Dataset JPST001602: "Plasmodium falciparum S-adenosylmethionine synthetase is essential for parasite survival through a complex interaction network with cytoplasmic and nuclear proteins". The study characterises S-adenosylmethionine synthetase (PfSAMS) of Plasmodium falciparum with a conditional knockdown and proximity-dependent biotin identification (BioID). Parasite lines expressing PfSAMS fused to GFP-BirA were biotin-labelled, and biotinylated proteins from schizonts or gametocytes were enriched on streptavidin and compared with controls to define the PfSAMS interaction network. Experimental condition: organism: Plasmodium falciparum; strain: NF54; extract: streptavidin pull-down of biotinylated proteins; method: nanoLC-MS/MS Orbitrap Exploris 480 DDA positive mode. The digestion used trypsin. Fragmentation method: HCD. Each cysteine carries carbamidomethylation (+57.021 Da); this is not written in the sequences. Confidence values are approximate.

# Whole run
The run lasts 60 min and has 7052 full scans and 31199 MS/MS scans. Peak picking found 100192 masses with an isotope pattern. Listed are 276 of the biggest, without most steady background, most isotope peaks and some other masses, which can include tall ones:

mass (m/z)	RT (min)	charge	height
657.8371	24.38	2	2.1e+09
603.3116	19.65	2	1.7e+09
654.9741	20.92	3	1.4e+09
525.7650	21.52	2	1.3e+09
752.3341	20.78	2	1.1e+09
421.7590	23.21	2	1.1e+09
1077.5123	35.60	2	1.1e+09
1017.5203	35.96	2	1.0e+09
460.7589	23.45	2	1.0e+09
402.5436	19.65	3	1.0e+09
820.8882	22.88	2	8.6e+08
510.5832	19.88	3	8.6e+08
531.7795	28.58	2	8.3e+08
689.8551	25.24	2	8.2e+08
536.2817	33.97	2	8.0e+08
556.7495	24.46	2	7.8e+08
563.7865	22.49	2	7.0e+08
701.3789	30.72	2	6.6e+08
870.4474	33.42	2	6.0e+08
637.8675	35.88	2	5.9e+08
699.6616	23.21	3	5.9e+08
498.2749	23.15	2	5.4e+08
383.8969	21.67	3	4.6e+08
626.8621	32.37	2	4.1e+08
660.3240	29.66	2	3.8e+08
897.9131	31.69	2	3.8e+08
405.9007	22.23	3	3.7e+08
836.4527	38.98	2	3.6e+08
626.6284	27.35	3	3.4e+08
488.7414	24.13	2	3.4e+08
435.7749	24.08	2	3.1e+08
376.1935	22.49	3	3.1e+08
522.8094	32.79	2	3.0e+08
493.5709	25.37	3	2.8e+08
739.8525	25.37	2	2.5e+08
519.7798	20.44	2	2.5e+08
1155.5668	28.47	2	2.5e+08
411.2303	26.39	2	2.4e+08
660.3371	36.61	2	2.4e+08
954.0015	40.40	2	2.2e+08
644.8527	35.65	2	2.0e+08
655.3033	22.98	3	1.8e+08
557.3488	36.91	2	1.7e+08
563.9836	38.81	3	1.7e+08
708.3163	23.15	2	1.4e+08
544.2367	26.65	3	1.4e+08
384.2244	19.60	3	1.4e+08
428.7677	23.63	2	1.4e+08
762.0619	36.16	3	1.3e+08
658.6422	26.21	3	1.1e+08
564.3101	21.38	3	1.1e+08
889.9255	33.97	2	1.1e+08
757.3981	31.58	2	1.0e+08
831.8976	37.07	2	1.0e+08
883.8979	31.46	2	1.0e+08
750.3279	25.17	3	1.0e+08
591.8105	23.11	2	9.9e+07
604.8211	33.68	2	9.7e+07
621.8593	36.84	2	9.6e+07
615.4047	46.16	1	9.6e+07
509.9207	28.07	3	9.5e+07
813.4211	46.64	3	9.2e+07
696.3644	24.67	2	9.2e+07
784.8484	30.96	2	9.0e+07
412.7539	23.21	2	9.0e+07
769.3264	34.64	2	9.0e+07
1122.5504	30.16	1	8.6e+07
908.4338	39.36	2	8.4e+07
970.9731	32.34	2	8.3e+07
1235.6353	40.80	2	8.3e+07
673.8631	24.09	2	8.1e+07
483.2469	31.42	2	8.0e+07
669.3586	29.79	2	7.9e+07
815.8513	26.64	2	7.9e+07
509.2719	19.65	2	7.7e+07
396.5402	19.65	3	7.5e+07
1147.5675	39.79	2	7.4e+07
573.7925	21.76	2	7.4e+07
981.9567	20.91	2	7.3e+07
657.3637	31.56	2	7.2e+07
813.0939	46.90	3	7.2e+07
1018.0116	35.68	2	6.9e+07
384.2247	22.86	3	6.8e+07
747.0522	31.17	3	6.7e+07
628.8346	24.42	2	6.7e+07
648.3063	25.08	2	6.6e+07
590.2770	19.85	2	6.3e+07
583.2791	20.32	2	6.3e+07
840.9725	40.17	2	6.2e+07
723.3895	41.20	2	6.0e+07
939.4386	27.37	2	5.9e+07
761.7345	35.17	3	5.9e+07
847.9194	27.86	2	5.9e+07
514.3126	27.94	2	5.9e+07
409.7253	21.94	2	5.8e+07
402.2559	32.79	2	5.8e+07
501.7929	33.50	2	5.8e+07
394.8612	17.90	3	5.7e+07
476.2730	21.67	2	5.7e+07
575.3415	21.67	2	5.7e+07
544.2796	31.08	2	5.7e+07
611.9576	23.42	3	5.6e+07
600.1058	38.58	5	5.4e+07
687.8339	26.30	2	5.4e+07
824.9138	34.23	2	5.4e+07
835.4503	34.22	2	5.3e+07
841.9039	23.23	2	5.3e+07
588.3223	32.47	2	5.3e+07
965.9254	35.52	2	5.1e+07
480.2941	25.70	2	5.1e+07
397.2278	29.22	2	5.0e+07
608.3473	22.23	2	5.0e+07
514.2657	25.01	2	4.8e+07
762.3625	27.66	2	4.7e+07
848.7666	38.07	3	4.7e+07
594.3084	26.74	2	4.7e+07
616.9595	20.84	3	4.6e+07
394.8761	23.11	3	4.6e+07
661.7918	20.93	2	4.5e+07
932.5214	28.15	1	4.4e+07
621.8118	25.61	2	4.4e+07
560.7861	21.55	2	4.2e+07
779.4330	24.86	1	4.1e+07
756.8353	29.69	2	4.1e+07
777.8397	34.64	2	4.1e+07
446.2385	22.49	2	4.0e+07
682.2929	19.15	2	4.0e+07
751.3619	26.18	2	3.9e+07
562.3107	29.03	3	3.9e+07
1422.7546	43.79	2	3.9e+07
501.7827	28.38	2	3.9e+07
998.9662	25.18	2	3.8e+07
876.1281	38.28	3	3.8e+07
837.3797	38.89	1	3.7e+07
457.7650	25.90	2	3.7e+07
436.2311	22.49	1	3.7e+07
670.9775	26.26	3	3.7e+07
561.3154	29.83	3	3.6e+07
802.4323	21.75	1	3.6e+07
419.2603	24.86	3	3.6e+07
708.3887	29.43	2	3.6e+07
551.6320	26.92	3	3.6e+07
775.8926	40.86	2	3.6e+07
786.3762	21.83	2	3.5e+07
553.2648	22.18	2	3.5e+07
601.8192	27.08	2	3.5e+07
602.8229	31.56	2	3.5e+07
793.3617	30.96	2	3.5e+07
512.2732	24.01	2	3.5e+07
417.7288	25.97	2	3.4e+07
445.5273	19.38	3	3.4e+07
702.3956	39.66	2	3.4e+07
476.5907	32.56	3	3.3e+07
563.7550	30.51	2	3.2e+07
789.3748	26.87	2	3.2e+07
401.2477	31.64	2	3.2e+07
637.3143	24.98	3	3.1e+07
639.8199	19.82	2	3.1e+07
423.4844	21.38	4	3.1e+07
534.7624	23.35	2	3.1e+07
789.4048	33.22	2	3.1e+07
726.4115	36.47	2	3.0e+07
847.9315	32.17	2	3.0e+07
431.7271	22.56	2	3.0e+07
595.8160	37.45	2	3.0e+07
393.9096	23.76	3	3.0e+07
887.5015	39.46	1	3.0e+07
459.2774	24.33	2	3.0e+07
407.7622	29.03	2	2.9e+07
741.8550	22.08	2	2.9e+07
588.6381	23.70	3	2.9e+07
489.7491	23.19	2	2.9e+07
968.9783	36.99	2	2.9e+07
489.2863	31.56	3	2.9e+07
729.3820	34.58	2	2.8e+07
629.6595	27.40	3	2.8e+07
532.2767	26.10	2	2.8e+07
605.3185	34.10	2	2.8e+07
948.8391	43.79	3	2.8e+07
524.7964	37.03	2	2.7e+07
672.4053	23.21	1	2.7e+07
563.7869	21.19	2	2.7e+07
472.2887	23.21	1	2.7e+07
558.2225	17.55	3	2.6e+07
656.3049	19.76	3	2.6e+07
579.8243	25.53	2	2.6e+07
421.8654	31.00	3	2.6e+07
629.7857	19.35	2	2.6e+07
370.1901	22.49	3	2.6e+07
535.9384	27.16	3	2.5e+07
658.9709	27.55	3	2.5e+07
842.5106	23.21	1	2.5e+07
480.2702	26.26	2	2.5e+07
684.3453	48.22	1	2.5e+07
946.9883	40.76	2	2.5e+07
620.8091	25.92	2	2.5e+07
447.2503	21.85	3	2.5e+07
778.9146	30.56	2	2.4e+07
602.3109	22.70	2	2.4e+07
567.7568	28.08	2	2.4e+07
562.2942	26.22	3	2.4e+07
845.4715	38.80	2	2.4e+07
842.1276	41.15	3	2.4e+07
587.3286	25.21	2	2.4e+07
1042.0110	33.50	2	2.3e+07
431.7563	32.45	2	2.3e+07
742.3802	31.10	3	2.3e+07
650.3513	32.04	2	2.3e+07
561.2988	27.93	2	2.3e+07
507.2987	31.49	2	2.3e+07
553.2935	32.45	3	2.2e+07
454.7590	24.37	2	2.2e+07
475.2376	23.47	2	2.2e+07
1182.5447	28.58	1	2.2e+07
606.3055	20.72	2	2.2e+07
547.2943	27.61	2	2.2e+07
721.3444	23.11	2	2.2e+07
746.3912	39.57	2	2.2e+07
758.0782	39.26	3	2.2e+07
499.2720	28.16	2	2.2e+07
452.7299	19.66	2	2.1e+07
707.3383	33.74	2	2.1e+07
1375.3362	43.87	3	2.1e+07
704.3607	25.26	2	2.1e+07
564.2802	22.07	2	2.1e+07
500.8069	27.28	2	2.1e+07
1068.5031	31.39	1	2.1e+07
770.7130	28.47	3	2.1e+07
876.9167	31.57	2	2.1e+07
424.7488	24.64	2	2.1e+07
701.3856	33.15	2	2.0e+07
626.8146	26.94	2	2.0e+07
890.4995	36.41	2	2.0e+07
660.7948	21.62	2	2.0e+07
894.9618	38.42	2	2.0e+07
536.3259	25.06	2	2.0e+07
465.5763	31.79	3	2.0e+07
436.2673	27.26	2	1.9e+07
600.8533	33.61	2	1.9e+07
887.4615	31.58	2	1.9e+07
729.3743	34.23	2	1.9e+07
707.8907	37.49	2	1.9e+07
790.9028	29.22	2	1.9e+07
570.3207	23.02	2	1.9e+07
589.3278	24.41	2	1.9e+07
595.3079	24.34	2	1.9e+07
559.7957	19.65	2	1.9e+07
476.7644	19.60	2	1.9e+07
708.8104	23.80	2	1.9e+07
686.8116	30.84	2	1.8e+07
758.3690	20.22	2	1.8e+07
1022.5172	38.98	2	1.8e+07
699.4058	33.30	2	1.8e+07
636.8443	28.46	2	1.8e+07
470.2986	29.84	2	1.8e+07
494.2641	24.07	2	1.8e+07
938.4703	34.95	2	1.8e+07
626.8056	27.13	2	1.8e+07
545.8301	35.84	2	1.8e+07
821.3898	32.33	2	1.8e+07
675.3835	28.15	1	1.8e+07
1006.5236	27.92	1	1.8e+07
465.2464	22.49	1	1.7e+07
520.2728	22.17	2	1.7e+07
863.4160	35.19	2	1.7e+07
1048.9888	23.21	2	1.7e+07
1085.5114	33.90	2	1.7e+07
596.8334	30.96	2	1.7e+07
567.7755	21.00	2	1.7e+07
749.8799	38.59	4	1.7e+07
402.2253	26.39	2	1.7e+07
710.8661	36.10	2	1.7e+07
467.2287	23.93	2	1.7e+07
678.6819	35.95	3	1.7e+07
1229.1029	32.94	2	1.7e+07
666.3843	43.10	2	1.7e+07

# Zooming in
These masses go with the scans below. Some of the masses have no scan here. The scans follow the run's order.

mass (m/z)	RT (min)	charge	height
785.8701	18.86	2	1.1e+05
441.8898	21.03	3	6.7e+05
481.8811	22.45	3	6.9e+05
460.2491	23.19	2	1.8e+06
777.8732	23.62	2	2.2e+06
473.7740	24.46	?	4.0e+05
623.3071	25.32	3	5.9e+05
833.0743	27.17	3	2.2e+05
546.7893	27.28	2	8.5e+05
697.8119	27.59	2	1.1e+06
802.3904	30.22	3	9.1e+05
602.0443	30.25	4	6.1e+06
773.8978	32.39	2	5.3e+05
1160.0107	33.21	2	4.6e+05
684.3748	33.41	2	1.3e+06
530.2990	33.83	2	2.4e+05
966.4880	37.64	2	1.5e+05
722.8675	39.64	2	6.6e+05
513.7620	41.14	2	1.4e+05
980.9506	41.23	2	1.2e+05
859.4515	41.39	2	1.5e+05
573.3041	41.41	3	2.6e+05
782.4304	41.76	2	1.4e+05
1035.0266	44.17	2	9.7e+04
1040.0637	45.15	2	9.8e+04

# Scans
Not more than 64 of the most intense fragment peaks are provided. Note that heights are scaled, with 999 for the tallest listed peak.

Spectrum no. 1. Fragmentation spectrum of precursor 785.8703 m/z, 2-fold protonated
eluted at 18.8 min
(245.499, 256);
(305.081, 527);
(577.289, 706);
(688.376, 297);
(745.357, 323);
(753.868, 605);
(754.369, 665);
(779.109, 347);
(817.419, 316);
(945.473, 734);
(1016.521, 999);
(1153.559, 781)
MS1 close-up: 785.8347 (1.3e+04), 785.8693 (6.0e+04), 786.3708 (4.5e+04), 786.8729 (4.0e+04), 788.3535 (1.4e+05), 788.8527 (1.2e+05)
Annotated peaks: y6 = 688.376, y7 = 817.419, y8 = 945.473, y9 = 1016.521, y10 = 1153.559, y10++ = 577.289, b2 = 305.081, precursor-CH4SO++ = 753.868, precursor-CH4SO++ isotope = 754.369
Possible identities:
1. (ac)-M(ox)DIHAQENQTGIR [99%]

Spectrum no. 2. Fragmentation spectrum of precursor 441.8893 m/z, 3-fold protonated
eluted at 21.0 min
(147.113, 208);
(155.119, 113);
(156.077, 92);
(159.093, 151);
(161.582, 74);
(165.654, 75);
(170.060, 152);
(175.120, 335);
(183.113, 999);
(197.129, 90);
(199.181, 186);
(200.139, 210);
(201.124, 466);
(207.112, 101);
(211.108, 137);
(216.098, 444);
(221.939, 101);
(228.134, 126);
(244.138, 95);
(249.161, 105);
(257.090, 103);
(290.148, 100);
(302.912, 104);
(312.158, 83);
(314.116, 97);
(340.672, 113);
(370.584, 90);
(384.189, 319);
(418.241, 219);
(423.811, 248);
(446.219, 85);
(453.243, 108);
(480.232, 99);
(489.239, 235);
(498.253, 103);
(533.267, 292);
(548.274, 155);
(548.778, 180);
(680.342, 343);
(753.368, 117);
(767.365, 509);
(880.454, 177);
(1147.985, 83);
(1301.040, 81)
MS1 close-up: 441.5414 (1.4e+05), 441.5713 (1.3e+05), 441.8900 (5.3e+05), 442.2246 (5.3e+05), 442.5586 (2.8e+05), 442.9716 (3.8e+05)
Annotated peaks: y1 = 175.120, y2 = 290.148, y3 = 418.241, y4 = 533.267, y5 = 680.342, y5++ = 340.672, y6 = 767.365, y6++ = 384.189, y7 = 880.454, y9++ = 548.274, y8-NH3++ = 489.239, b2-H2O = 211.108, b3-H2O = 312.158, a2 = 201.124, NL-CO internal = 200.139, TN internal = 216.098, NL internal = 228.134, y9++ isotope = 548.778
Possible identities:
1. EVTNLSFDKDR [99%]

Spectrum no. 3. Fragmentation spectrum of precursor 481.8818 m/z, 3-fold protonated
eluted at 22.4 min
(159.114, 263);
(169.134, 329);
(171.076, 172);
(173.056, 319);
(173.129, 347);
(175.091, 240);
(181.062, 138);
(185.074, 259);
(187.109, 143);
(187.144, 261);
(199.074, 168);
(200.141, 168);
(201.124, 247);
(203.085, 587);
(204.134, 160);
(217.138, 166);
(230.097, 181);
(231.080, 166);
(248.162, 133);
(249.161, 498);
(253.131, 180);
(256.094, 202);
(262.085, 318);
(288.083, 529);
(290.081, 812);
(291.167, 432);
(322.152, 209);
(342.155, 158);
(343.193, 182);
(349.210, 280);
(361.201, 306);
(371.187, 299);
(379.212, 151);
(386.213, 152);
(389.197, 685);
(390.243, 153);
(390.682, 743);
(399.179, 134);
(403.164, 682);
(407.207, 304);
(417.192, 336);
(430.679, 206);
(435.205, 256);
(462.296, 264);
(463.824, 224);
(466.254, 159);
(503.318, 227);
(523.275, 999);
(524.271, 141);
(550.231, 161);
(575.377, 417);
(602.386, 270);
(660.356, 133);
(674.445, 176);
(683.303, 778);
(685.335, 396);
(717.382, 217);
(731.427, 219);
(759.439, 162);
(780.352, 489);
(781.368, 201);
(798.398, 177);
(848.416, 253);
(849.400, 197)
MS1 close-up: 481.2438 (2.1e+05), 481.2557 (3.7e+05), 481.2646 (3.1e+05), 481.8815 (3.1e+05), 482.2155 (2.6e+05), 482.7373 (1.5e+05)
Annotated peaks: none made
Possible identities: no peptide assigned

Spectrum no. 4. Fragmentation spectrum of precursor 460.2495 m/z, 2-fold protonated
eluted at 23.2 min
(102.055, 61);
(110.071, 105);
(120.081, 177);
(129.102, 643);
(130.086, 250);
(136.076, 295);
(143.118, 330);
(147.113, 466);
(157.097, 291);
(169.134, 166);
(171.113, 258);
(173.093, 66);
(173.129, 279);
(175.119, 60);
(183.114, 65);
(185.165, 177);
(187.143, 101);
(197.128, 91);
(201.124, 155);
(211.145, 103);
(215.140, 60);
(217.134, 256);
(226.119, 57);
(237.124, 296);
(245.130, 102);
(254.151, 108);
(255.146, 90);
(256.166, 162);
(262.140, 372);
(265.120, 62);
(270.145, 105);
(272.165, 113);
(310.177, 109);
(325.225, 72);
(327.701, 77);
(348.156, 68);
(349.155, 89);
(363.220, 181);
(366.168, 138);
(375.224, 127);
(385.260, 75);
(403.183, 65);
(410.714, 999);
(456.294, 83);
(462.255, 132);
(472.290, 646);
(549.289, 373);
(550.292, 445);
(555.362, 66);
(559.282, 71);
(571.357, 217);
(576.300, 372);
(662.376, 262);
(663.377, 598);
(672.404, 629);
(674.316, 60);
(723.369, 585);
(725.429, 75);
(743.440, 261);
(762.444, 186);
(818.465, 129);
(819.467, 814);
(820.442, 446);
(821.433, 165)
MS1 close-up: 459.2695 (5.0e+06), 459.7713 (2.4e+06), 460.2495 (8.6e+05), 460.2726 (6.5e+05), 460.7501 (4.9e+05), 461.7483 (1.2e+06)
Annotated peaks: y1 = 147.113, y2 = 262.140, y3 = 375.224, y5 = 576.300, y6 = 723.369, y7++ = 410.714, b2 = 197.128, y1-H2O = 129.102, y1-NH3 = 130.086, a2 = 169.134, PFSNLD internal = 674.316, imm F = 120.081
Possible identities:
1. VPFSNLDK [99%]

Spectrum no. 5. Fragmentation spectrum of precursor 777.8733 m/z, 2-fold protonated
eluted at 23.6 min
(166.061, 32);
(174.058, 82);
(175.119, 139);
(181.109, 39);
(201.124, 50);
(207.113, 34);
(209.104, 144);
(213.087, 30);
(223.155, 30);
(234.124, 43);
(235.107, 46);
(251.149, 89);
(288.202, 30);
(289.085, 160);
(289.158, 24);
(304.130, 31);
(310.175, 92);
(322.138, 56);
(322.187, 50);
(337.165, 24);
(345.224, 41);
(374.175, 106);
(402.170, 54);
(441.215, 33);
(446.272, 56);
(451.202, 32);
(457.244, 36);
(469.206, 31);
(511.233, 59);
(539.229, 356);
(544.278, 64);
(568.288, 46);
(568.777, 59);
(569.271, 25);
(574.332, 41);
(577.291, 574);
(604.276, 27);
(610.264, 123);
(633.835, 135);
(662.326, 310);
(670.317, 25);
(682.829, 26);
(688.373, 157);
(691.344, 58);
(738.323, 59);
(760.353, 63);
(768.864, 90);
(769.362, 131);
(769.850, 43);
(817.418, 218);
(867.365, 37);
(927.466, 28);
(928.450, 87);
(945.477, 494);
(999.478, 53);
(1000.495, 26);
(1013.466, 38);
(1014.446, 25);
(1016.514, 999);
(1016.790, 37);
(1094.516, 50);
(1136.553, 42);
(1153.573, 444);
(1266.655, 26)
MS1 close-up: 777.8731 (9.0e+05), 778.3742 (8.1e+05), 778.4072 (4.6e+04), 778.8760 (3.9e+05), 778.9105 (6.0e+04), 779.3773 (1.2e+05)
Relative to scan 1, this peptide measures about 15.99 Da lighter. The peaks in common include that scan's y6, y7, y8, y9, y10 and y10++. Moved by the same mass: that scan's b2 to 289.085.
Annotated peaks: y1 = 175.119, y2 = 288.202, y3 = 345.224, y4 = 446.272, y5 = 574.332, y6 = 688.373, y7 = 817.418, y8 = 945.477, y9 = 1016.514, y10 = 1153.573, y10++ = 577.291, y11 = 1266.655, y11++ = 633.835, y12++ = 691.344, b1 = 174.058, b2 = 289.085, b3 = 402.170, b4 = 539.229, b5 = 610.264, b6 = 738.323, b7 = 867.365, y8-H2O = 927.466, y8-NH3 = 928.450, y9-NH3 = 999.478, y10-NH3 = 1136.553, y10-H2O++ = 568.288, y10-NH3++ = 568.777, y12-NH3++ = 682.829, a3 = 374.175, a4 = 511.233, precursor-H2O++ = 768.864, precursor-NH3++ = 769.362, HA-CO internal = 181.109, HA internal = 209.104, IH-CO internal = 223.155, IH internal = 251.149, IHA internal = 322.187, HAQ internal = 337.165
Possible identities:
1. (ac)-MDIHAQENQTGIR [99%]

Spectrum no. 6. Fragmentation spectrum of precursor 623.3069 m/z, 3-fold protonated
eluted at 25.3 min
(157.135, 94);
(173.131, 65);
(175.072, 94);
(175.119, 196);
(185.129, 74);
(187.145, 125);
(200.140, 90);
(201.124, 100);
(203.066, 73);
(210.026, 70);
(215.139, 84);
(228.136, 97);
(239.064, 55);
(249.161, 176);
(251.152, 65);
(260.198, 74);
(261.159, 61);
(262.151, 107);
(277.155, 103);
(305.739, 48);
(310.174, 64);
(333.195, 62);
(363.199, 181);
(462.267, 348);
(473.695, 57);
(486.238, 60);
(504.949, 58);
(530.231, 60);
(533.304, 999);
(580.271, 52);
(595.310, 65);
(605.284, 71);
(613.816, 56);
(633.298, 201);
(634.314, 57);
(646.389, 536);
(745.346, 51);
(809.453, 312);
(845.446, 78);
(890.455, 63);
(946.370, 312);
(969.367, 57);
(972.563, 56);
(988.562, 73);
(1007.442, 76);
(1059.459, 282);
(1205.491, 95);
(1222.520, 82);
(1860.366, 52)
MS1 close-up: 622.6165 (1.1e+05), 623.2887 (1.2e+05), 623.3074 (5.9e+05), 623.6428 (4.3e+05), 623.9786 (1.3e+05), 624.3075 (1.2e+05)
Annotated peaks: y1 = 175.119, y2 = 262.151, y3 = 363.199, y4 = 462.267, y5 = 533.304, y6 = 646.389, y7 = 809.453, b2 = 203.066, b8 = 946.370, b8++ = 473.695, b9 = 1059.459, b9++ = 530.231, b10 = 1222.520, b10-NH3 = 1205.491, a2 = 175.072, IA-CO internal = 157.135, IA internal = 185.129, VT internal = 201.124, LY-CO internal = 249.161, LY internal = 277.155
Possible identities:
1. DSEENKQDLYIAVTSR [99%]

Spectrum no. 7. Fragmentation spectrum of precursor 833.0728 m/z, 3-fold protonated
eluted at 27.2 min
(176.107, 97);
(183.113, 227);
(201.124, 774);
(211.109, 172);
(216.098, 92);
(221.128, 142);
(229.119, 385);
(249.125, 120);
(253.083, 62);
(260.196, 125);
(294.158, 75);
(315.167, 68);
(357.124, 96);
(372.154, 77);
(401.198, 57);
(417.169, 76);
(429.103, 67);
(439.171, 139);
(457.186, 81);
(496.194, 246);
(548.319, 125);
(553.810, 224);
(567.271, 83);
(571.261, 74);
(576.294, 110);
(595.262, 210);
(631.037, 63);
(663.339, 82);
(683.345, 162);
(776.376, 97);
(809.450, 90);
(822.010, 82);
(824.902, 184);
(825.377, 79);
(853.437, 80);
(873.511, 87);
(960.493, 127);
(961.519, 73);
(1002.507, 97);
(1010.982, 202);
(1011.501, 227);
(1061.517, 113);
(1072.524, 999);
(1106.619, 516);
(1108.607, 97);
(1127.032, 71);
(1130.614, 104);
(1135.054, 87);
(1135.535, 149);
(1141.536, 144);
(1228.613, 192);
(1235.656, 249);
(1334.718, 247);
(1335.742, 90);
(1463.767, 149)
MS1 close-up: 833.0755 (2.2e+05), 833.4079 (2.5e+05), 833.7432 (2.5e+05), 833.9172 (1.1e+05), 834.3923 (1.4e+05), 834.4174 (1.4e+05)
Annotated peaks: y2 = 260.196, y6 = 809.450, y9 = 1106.619, y9++ = 553.810, y10 = 1235.656, y11 = 1334.718, y12 = 1463.767, y14++ = 853.437, y17++ = 1010.982, y18++ = 1061.517, y19++ = 1135.054, b2 = 229.119, y5-H2O = 663.339, b2-H2O = 211.109, a2 = 201.124, ENQ internal = 372.154
Possible identities:
1. EVFTGEENQEVEPSIKEEYIK [99%]

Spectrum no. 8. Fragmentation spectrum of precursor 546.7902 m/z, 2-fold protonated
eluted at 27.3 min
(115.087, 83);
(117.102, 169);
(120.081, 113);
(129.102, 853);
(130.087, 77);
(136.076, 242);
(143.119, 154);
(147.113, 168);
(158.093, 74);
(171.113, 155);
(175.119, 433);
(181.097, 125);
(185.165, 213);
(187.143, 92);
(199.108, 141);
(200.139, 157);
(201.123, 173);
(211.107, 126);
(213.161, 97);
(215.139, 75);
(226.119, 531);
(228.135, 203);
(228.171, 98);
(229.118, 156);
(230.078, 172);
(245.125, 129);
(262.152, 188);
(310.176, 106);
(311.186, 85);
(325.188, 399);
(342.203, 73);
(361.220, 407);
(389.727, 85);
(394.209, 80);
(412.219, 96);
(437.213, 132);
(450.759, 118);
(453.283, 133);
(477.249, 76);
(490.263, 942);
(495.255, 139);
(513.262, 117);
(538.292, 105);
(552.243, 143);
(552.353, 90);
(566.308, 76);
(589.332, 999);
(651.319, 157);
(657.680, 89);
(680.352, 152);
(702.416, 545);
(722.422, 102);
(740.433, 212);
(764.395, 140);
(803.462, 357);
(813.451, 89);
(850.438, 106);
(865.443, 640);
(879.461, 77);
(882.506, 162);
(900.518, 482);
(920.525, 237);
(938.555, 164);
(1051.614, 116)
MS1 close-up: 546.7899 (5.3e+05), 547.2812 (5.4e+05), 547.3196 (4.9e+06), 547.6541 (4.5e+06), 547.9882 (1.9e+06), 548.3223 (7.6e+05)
Annotated peaks: y1 = 175.119, y3 = 437.213, y4 = 552.243, y6 = 764.395, y7 = 865.443, b2 = 228.135, y1-NH3 = 158.093, b2-NH3 = 211.107, a2 = 200.139, imm F = 120.081
Possible identities:
1. VQTIVDFDR [99%]

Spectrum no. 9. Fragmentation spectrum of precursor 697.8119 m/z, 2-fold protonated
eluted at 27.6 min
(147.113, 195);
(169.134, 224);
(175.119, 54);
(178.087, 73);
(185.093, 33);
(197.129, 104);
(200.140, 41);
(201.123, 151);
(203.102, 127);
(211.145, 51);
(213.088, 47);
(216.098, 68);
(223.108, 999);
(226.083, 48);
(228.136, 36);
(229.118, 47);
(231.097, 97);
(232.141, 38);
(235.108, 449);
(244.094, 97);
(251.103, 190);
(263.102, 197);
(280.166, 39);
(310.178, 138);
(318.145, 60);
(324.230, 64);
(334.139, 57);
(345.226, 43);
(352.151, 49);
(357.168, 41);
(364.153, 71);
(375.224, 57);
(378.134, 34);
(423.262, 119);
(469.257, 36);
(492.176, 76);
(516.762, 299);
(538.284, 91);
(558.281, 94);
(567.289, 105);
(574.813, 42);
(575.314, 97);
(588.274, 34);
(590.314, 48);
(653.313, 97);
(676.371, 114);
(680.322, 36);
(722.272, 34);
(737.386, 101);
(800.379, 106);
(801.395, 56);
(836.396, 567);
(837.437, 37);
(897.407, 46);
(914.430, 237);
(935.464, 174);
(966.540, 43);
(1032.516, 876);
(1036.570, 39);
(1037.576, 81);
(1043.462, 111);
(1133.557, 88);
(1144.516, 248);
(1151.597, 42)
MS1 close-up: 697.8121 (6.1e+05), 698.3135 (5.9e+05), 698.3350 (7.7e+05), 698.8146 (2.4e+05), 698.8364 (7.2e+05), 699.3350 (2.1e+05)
Annotated peaks: y1 = 147.113, y2 = 310.178, y3 = 423.262, y4 = 538.284, y5 = 653.313, y6 = 800.379, y7 = 914.430, y8 = 1043.462, y9 = 1144.516, b2 = 251.103, b3 = 352.151, y7-NH3 = 897.407, b3-H2O = 334.139, a2 = 223.108, NFDD internal = 492.176
Possible identities:
1. SYTENFDDLYK [99%]

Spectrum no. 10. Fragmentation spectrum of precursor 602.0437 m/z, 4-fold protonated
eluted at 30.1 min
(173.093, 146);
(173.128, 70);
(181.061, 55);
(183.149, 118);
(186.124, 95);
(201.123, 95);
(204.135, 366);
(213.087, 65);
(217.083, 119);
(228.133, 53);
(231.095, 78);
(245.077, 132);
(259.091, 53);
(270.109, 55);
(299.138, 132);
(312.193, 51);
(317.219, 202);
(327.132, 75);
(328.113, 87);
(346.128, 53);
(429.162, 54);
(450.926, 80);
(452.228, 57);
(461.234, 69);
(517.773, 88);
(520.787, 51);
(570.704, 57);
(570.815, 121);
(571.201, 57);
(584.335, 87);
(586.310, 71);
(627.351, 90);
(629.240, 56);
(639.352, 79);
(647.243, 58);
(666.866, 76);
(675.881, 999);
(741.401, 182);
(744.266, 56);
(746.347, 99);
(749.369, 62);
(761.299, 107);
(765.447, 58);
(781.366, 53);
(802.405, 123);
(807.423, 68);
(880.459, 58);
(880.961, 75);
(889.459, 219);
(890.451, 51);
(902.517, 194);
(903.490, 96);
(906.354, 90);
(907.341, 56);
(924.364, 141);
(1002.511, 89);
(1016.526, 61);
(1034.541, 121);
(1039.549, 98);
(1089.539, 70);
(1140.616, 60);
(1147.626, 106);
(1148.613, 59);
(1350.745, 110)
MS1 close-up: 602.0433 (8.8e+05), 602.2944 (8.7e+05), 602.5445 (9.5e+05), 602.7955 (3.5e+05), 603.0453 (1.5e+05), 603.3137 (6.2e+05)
Annotated peaks: y2 = 204.135, y3 = 317.219, y7 = 765.447, y8 = 902.517, y9 = 1039.549, y10 = 1140.616, y10++ = 570.815, y11++ = 627.351, y12 = 1350.745, y12++ = 675.881, y12+++ = 450.926, y13++ = 741.401, b2 = 173.093, b6 = 647.243, b7 = 761.299, b8 = 924.364, y2-H2O = 186.124, y12-H2O++ = 666.866, b3-H2O = 270.109, b6-H2O = 629.240, b7-NH3 = 744.266, b8-H2O = 906.354, b8-NH3 = 907.341, TD internal = 217.083, DE internal = 245.077, PLT internal = 312.193, TDE-H2O internal = 328.113, TDE internal = 346.128, PLTHH internal = 586.310
Possible identities:
1. ATDETENYMPLTHHYATLLGK [99%]

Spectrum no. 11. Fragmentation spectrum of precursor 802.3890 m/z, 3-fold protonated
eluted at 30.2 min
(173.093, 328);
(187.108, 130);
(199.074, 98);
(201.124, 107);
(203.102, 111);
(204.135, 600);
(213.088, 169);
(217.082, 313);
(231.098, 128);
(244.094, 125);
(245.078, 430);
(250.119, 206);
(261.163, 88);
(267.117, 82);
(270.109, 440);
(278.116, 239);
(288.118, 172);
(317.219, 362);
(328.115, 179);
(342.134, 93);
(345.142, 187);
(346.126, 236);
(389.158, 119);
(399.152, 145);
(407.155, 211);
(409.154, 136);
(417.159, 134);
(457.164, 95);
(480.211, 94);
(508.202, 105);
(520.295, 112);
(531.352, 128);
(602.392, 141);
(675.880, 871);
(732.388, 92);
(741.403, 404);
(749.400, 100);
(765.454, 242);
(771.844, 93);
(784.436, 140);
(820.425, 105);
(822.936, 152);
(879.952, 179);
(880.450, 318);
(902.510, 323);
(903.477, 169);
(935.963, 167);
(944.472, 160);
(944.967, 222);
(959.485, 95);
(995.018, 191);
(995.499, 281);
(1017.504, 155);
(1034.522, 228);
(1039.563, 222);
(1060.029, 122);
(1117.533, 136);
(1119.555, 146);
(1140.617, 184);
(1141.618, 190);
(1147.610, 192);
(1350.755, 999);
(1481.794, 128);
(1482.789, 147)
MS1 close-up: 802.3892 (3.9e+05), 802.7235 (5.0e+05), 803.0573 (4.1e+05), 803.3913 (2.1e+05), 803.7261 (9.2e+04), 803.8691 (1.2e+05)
Same neutral mass as scan 10, at another charge and at about the same time. Recurring here: that scan's y3, y7, y8, y9, y10, y12, y12++ and y13++.
Annotated peaks: y2 = 204.135, y3 = 317.219, y5 = 531.352, y6 = 602.392, y7 = 765.454, y8 = 902.510, y9 = 1039.563, y9++ = 520.295, y10 = 1140.617, y12 = 1350.755, y12++ = 675.880, y13 = 1481.794, y13++ = 741.403, y14++ = 822.936, y15++ = 879.952, y16++ = 944.472, b2 = 173.093, b3 = 288.118, b4 = 417.159, y2-NH3 = 187.108, y13-H2O++ = 732.388, y16-NH3++ = 935.963, b3-H2O = 270.109, b4-H2O = 399.152, ET-CO internal = 203.102, ET-H2O internal = 213.088, TD internal = 217.082, ET internal = 231.098, EN internal = 244.094, DE internal = 245.078, NY-CO internal = 250.119, NY internal = 278.116, TDE-H2O internal = 328.115, TEN internal = 345.142, TDE internal = 346.126, ENY internal = 407.155, NYM internal = 409.154, TENY internal = 508.202, y15++ isotope = 880.450, y16++ isotope = 944.967, y10 isotope = 1141.618, y13 isotope = 1482.789
Possible identities:
1. ATDETENYMPLTHHYATLLGK [99%]

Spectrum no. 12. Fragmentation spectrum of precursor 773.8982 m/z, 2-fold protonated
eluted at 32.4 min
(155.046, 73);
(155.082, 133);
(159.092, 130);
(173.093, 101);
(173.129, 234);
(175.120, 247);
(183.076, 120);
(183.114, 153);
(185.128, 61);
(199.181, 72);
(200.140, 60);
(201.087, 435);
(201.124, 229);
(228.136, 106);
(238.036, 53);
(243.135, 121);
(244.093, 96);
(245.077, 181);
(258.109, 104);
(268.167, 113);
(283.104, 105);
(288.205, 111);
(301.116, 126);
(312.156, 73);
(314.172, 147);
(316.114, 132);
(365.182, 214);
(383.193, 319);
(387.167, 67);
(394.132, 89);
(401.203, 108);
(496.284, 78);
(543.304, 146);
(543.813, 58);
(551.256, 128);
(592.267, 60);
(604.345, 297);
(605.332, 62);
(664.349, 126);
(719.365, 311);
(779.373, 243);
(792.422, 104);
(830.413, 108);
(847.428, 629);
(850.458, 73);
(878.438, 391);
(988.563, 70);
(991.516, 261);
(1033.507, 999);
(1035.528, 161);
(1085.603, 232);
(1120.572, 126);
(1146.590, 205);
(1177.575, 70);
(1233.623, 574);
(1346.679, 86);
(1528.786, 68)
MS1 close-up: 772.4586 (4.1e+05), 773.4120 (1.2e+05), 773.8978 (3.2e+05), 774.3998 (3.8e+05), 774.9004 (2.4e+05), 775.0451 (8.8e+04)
Annotated peaks: y1 = 175.120, y2 = 288.205, y5 = 604.345, y6 = 719.365, y7 = 847.428, y8 = 1033.507, y9 = 1146.590, y10 = 1233.623, b2 = 201.087, b3 = 314.172, b4 = 401.203, y7-NH3 = 830.413, b2-H2O = 183.076, b4-H2O = 383.193, b5-H2O = 496.284, a2 = 173.093, IS-CO internal = 173.129, IS-H2O internal = 183.114, AI internal = 185.128, NI-CO internal = 200.140, IS internal = 201.124, NI internal = 228.136, QD internal = 244.093, imm W = 159.092
Possible identities:
1. EAISLWQDTTNIR [99%]

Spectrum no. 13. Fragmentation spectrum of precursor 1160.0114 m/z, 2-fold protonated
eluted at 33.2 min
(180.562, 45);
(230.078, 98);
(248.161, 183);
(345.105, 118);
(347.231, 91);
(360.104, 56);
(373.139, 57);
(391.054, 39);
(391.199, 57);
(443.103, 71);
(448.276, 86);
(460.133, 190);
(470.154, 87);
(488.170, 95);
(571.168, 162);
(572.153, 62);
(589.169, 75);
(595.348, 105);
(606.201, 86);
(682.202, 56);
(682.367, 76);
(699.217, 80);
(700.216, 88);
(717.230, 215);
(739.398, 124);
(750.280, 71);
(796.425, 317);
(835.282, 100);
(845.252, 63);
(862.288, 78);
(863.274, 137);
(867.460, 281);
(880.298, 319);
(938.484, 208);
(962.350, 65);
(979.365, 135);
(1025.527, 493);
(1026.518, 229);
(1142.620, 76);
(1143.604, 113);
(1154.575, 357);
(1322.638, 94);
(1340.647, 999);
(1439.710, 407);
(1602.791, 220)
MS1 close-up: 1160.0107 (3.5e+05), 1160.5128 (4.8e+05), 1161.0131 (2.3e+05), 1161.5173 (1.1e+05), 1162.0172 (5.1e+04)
Annotated peaks: none made
Possible identities: no confident match

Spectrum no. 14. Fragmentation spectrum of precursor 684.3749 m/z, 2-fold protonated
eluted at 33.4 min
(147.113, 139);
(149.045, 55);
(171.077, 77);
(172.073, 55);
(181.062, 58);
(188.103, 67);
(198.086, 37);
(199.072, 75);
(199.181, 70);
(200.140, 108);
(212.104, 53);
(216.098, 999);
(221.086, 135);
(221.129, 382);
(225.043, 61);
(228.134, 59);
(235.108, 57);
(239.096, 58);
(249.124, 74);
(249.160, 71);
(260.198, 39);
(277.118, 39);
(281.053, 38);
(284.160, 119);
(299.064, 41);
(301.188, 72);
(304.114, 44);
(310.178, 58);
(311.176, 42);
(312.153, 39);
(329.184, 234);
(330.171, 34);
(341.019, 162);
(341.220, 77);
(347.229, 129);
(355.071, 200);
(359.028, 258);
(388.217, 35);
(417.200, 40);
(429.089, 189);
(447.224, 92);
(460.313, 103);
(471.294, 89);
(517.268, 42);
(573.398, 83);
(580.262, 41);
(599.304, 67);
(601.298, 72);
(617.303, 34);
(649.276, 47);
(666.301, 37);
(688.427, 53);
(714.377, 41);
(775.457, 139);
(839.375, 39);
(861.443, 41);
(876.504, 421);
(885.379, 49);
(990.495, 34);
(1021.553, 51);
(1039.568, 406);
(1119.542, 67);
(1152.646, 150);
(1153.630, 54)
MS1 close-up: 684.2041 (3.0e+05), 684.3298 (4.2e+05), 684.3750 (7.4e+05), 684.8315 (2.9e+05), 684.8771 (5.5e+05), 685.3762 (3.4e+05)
Annotated peaks: y1 = 147.113, y2 = 260.198, y3 = 347.229, y4 = 460.313, y5 = 573.398, y6 = 688.427, y7 = 775.457, y8 = 876.504, y9 = 1039.568, y10 = 1152.646, b2 = 216.098, b3 = 329.184, y9-H2O = 1021.553, b2-H2O = 198.086, b2-NH3 = 199.072, b3-NH3 = 312.153, a2 = 188.103, a3 = 301.188, NL-CO internal = 200.140, NL internal = 228.134, TSD internal = 304.114, TSDI internal = 417.200
Possible identities:
1. TNLYTSDILSIK [99%]

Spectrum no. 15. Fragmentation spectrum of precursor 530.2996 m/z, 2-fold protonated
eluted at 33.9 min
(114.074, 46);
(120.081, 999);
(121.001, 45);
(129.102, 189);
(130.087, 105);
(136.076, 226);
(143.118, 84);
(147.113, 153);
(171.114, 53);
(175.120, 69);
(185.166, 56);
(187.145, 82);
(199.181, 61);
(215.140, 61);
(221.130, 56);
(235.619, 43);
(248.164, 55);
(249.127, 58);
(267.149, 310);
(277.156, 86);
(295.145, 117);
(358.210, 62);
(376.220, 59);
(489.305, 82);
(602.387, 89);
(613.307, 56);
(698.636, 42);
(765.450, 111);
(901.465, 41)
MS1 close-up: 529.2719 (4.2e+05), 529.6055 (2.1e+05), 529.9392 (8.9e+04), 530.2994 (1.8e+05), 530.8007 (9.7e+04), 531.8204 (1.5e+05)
Annotated peaks: y1 = 147.113, y2 = 248.164, y3 = 376.220, y4 = 489.305, y5 = 602.387, y6 = 765.450, b2 = 295.145, y1-H2O = 129.102, y1-NH3 = 130.087, y3-H2O = 358.210, a2 = 267.149, YL internal = 277.156, imm F = 120.081, imm Y = 136.076
Possible identities:
1. FFYLIQTK [99%]

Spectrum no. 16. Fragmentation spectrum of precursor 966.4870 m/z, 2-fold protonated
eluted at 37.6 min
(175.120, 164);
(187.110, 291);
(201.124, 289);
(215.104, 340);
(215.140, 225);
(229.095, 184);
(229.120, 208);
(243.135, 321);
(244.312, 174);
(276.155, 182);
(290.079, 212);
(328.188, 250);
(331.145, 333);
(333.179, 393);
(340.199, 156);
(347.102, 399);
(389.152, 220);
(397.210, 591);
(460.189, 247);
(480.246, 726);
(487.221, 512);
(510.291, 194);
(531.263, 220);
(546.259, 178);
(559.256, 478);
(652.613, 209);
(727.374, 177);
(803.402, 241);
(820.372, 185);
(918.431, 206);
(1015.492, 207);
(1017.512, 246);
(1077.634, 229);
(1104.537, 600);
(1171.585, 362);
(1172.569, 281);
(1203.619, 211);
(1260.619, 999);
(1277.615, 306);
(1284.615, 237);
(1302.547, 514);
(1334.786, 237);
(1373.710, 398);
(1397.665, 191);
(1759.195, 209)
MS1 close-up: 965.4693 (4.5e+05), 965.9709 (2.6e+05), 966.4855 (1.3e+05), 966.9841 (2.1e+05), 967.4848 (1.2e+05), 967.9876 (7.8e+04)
Annotated peaks: y3 = 340.199, y7 = 803.402, y8 = 918.431, y9 = 1017.512, y10 = 1104.537, y11 = 1203.619, y12 = 1260.619, y13 = 1373.710, b3 = 331.145, b4 = 460.189, b5 = 559.256, a5 = 531.263, GCE internal = 347.102, CEV internal = 389.152
Possible identities:
1. LGCEVLGVSVDSQFTHLA [99%]

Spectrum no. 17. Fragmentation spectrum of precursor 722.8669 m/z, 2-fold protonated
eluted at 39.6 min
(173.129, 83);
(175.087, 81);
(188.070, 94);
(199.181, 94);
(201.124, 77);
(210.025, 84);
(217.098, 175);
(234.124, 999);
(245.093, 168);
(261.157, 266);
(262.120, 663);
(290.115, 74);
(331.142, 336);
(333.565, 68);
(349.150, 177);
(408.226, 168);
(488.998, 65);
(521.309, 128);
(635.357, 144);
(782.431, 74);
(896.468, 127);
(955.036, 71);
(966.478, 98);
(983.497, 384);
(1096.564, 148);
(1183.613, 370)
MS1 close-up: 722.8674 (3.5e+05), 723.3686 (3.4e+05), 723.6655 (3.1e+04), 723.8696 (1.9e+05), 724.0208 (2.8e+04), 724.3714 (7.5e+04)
Annotated peaks: y2 = 261.157, y3 = 408.226, y4 = 521.309, y5 = 635.357, y6 = 782.431, y7 = 896.468, y8 = 983.497, y10 = 1183.613, b2 = 262.120, b3 = 349.150, y8-NH3 = 966.478, b2-NH3 = 245.093, b3-H2O = 331.142, a2 = 234.124, SL-CO internal = 173.129, SL internal = 201.124
Possible identities:
1. NFSLSNFNLFNK [99%]

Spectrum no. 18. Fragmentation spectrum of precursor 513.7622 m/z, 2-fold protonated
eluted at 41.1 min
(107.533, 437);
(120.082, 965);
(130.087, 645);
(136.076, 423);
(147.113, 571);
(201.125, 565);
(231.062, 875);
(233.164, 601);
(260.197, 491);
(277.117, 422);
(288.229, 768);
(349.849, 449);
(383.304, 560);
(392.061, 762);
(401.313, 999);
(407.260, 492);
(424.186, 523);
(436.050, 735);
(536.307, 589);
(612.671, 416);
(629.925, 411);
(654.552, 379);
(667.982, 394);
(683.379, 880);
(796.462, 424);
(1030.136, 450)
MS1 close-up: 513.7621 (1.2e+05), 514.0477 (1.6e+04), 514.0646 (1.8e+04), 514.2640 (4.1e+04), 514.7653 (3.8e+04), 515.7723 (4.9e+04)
Annotated peaks: y1 = 147.113, y2 = 260.197, y5 = 683.379, y6 = 796.462, b2 = 231.062, y1-NH3 = 130.087, EFF internal = 424.186, imm F = 120.082
Possible identities:
1. DDIEFFIK [98%]

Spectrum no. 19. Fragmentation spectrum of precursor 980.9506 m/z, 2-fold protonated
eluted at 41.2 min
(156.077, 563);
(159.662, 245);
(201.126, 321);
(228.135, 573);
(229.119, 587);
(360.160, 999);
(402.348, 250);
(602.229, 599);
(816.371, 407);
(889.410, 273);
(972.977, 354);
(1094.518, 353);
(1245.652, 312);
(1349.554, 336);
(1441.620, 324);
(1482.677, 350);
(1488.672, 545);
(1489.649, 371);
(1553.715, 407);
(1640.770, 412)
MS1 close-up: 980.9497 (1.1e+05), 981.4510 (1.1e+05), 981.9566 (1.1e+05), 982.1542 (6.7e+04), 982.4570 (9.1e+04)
Annotated peaks: y1 = 156.077, y5 = 602.229, y7 = 816.371, y13 = 1488.672, b2 = 229.119, b3 = 360.160, a2 = 201.126
Possible identities:
1. IDMIDESEVLTIADEMH [90%]

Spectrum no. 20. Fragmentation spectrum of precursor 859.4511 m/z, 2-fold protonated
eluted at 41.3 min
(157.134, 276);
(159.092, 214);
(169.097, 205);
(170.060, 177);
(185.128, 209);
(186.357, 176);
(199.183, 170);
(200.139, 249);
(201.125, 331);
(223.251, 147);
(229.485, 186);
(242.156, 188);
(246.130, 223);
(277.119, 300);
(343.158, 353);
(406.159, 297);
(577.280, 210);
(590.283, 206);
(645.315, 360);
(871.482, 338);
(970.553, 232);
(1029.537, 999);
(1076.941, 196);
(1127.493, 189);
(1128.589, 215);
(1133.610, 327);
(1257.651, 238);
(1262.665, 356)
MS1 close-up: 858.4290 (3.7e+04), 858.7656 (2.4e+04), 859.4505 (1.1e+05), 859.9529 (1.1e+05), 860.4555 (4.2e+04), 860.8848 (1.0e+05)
Annotated peaks: y5 = 645.315, y7 = 871.482, y8 = 970.553, y9 = 1133.610, y10 = 1262.665, b3 = 343.158, a2 = 201.125
Possible identities:
1. DLNIEYVIIGHFER [90%]

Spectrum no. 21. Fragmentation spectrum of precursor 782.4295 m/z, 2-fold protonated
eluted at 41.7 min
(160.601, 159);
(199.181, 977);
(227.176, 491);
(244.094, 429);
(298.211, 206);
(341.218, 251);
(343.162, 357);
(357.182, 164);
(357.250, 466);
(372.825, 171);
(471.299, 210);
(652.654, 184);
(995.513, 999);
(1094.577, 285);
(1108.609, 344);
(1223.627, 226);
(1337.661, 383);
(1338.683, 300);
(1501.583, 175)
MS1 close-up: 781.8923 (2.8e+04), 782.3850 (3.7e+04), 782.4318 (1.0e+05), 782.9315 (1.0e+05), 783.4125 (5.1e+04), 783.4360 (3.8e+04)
Annotated peaks: y3 = 357.250, y4 = 471.299, y8 = 995.513, y9 = 1094.577, y10 = 1223.627, y11 = 1337.661, b2 = 227.176, b3 = 341.218, a2 = 199.181, NE internal = 244.094, NEV internal = 343.162
Possible identities:
1. ILNEVTEFFNPLK [99%]

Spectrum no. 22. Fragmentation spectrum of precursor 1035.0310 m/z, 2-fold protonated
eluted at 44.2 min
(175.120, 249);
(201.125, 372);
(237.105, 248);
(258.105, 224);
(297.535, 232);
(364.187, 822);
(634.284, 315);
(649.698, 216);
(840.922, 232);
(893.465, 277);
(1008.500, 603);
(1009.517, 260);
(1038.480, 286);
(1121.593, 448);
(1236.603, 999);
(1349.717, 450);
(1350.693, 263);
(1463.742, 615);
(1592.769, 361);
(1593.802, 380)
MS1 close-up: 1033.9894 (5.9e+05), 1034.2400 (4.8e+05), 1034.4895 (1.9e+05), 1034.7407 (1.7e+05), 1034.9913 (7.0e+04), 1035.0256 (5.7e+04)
Annotated peaks: y1 = 175.120, y7 = 893.465, y8 = 1008.500, y9 = 1121.593, y10 = 1236.603, y11 = 1349.717, y12 = 1463.742, y13 = 1592.769, b2 = 201.125, b3 = 364.187
Possible identities:
1. SLYLENLDIDTDEILFR [99%]

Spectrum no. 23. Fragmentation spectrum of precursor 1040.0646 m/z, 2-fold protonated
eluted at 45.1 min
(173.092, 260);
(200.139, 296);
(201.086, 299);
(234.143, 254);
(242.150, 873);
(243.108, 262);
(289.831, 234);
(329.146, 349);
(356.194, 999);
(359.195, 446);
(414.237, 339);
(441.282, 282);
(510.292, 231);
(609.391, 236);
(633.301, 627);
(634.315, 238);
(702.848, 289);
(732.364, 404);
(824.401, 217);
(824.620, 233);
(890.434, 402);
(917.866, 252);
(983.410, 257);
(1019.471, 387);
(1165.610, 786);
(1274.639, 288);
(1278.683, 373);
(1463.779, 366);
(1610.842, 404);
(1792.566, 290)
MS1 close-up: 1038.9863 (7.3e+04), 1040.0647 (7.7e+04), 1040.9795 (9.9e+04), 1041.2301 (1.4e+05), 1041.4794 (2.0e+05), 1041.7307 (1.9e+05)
Annotated peaks: y2 = 234.143, y4 = 510.292, y10 = 1165.610, y11 = 1278.683, y13 = 1463.779, y14 = 1610.842, b2 = 242.150, b3 = 356.194
Possible identities:
1. LQNIFGQIGEIENIYLSK [90%]

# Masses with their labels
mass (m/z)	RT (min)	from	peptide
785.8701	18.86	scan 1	(ac)-M(ox)DIHAQENQTGIR
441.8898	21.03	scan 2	EVTNLSFDKDR
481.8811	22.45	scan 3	not assigned
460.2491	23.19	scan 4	VPFSNLDK
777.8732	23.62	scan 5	(ac)-MDIHAQENQTGIR
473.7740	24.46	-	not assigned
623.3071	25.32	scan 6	DSEENKQDLYIAVTSR
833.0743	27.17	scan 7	EVFTGEENQEVEPSIKEEYIK
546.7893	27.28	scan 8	VQTIVDFDR
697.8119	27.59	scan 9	SYTENFDDLYK
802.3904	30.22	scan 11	ATDETENYMPLTHHYATLLGK
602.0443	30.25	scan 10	ATDETENYMPLTHHYATLLGK
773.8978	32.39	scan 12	EAISLWQDTTNIR
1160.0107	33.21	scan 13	not assigned
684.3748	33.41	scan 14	TNLYTSDILSIK
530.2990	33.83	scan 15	FFYLIQTK
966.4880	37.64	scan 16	LGCEVLGVSVDSQFTHLA
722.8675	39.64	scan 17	NFSLSNFNLFNK
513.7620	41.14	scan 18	DDIEFFIK
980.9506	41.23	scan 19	IDMIDESEVLTIADEMH
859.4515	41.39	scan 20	DLNIEYVIIGHFER
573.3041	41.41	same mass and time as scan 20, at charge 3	DLNIEYVIIGHFER
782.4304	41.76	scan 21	ILNEVTEFFNPLK
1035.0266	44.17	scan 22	SLYLENLDIDTDEILFR
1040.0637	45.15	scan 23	LQNIFGQIGEIENIYLSK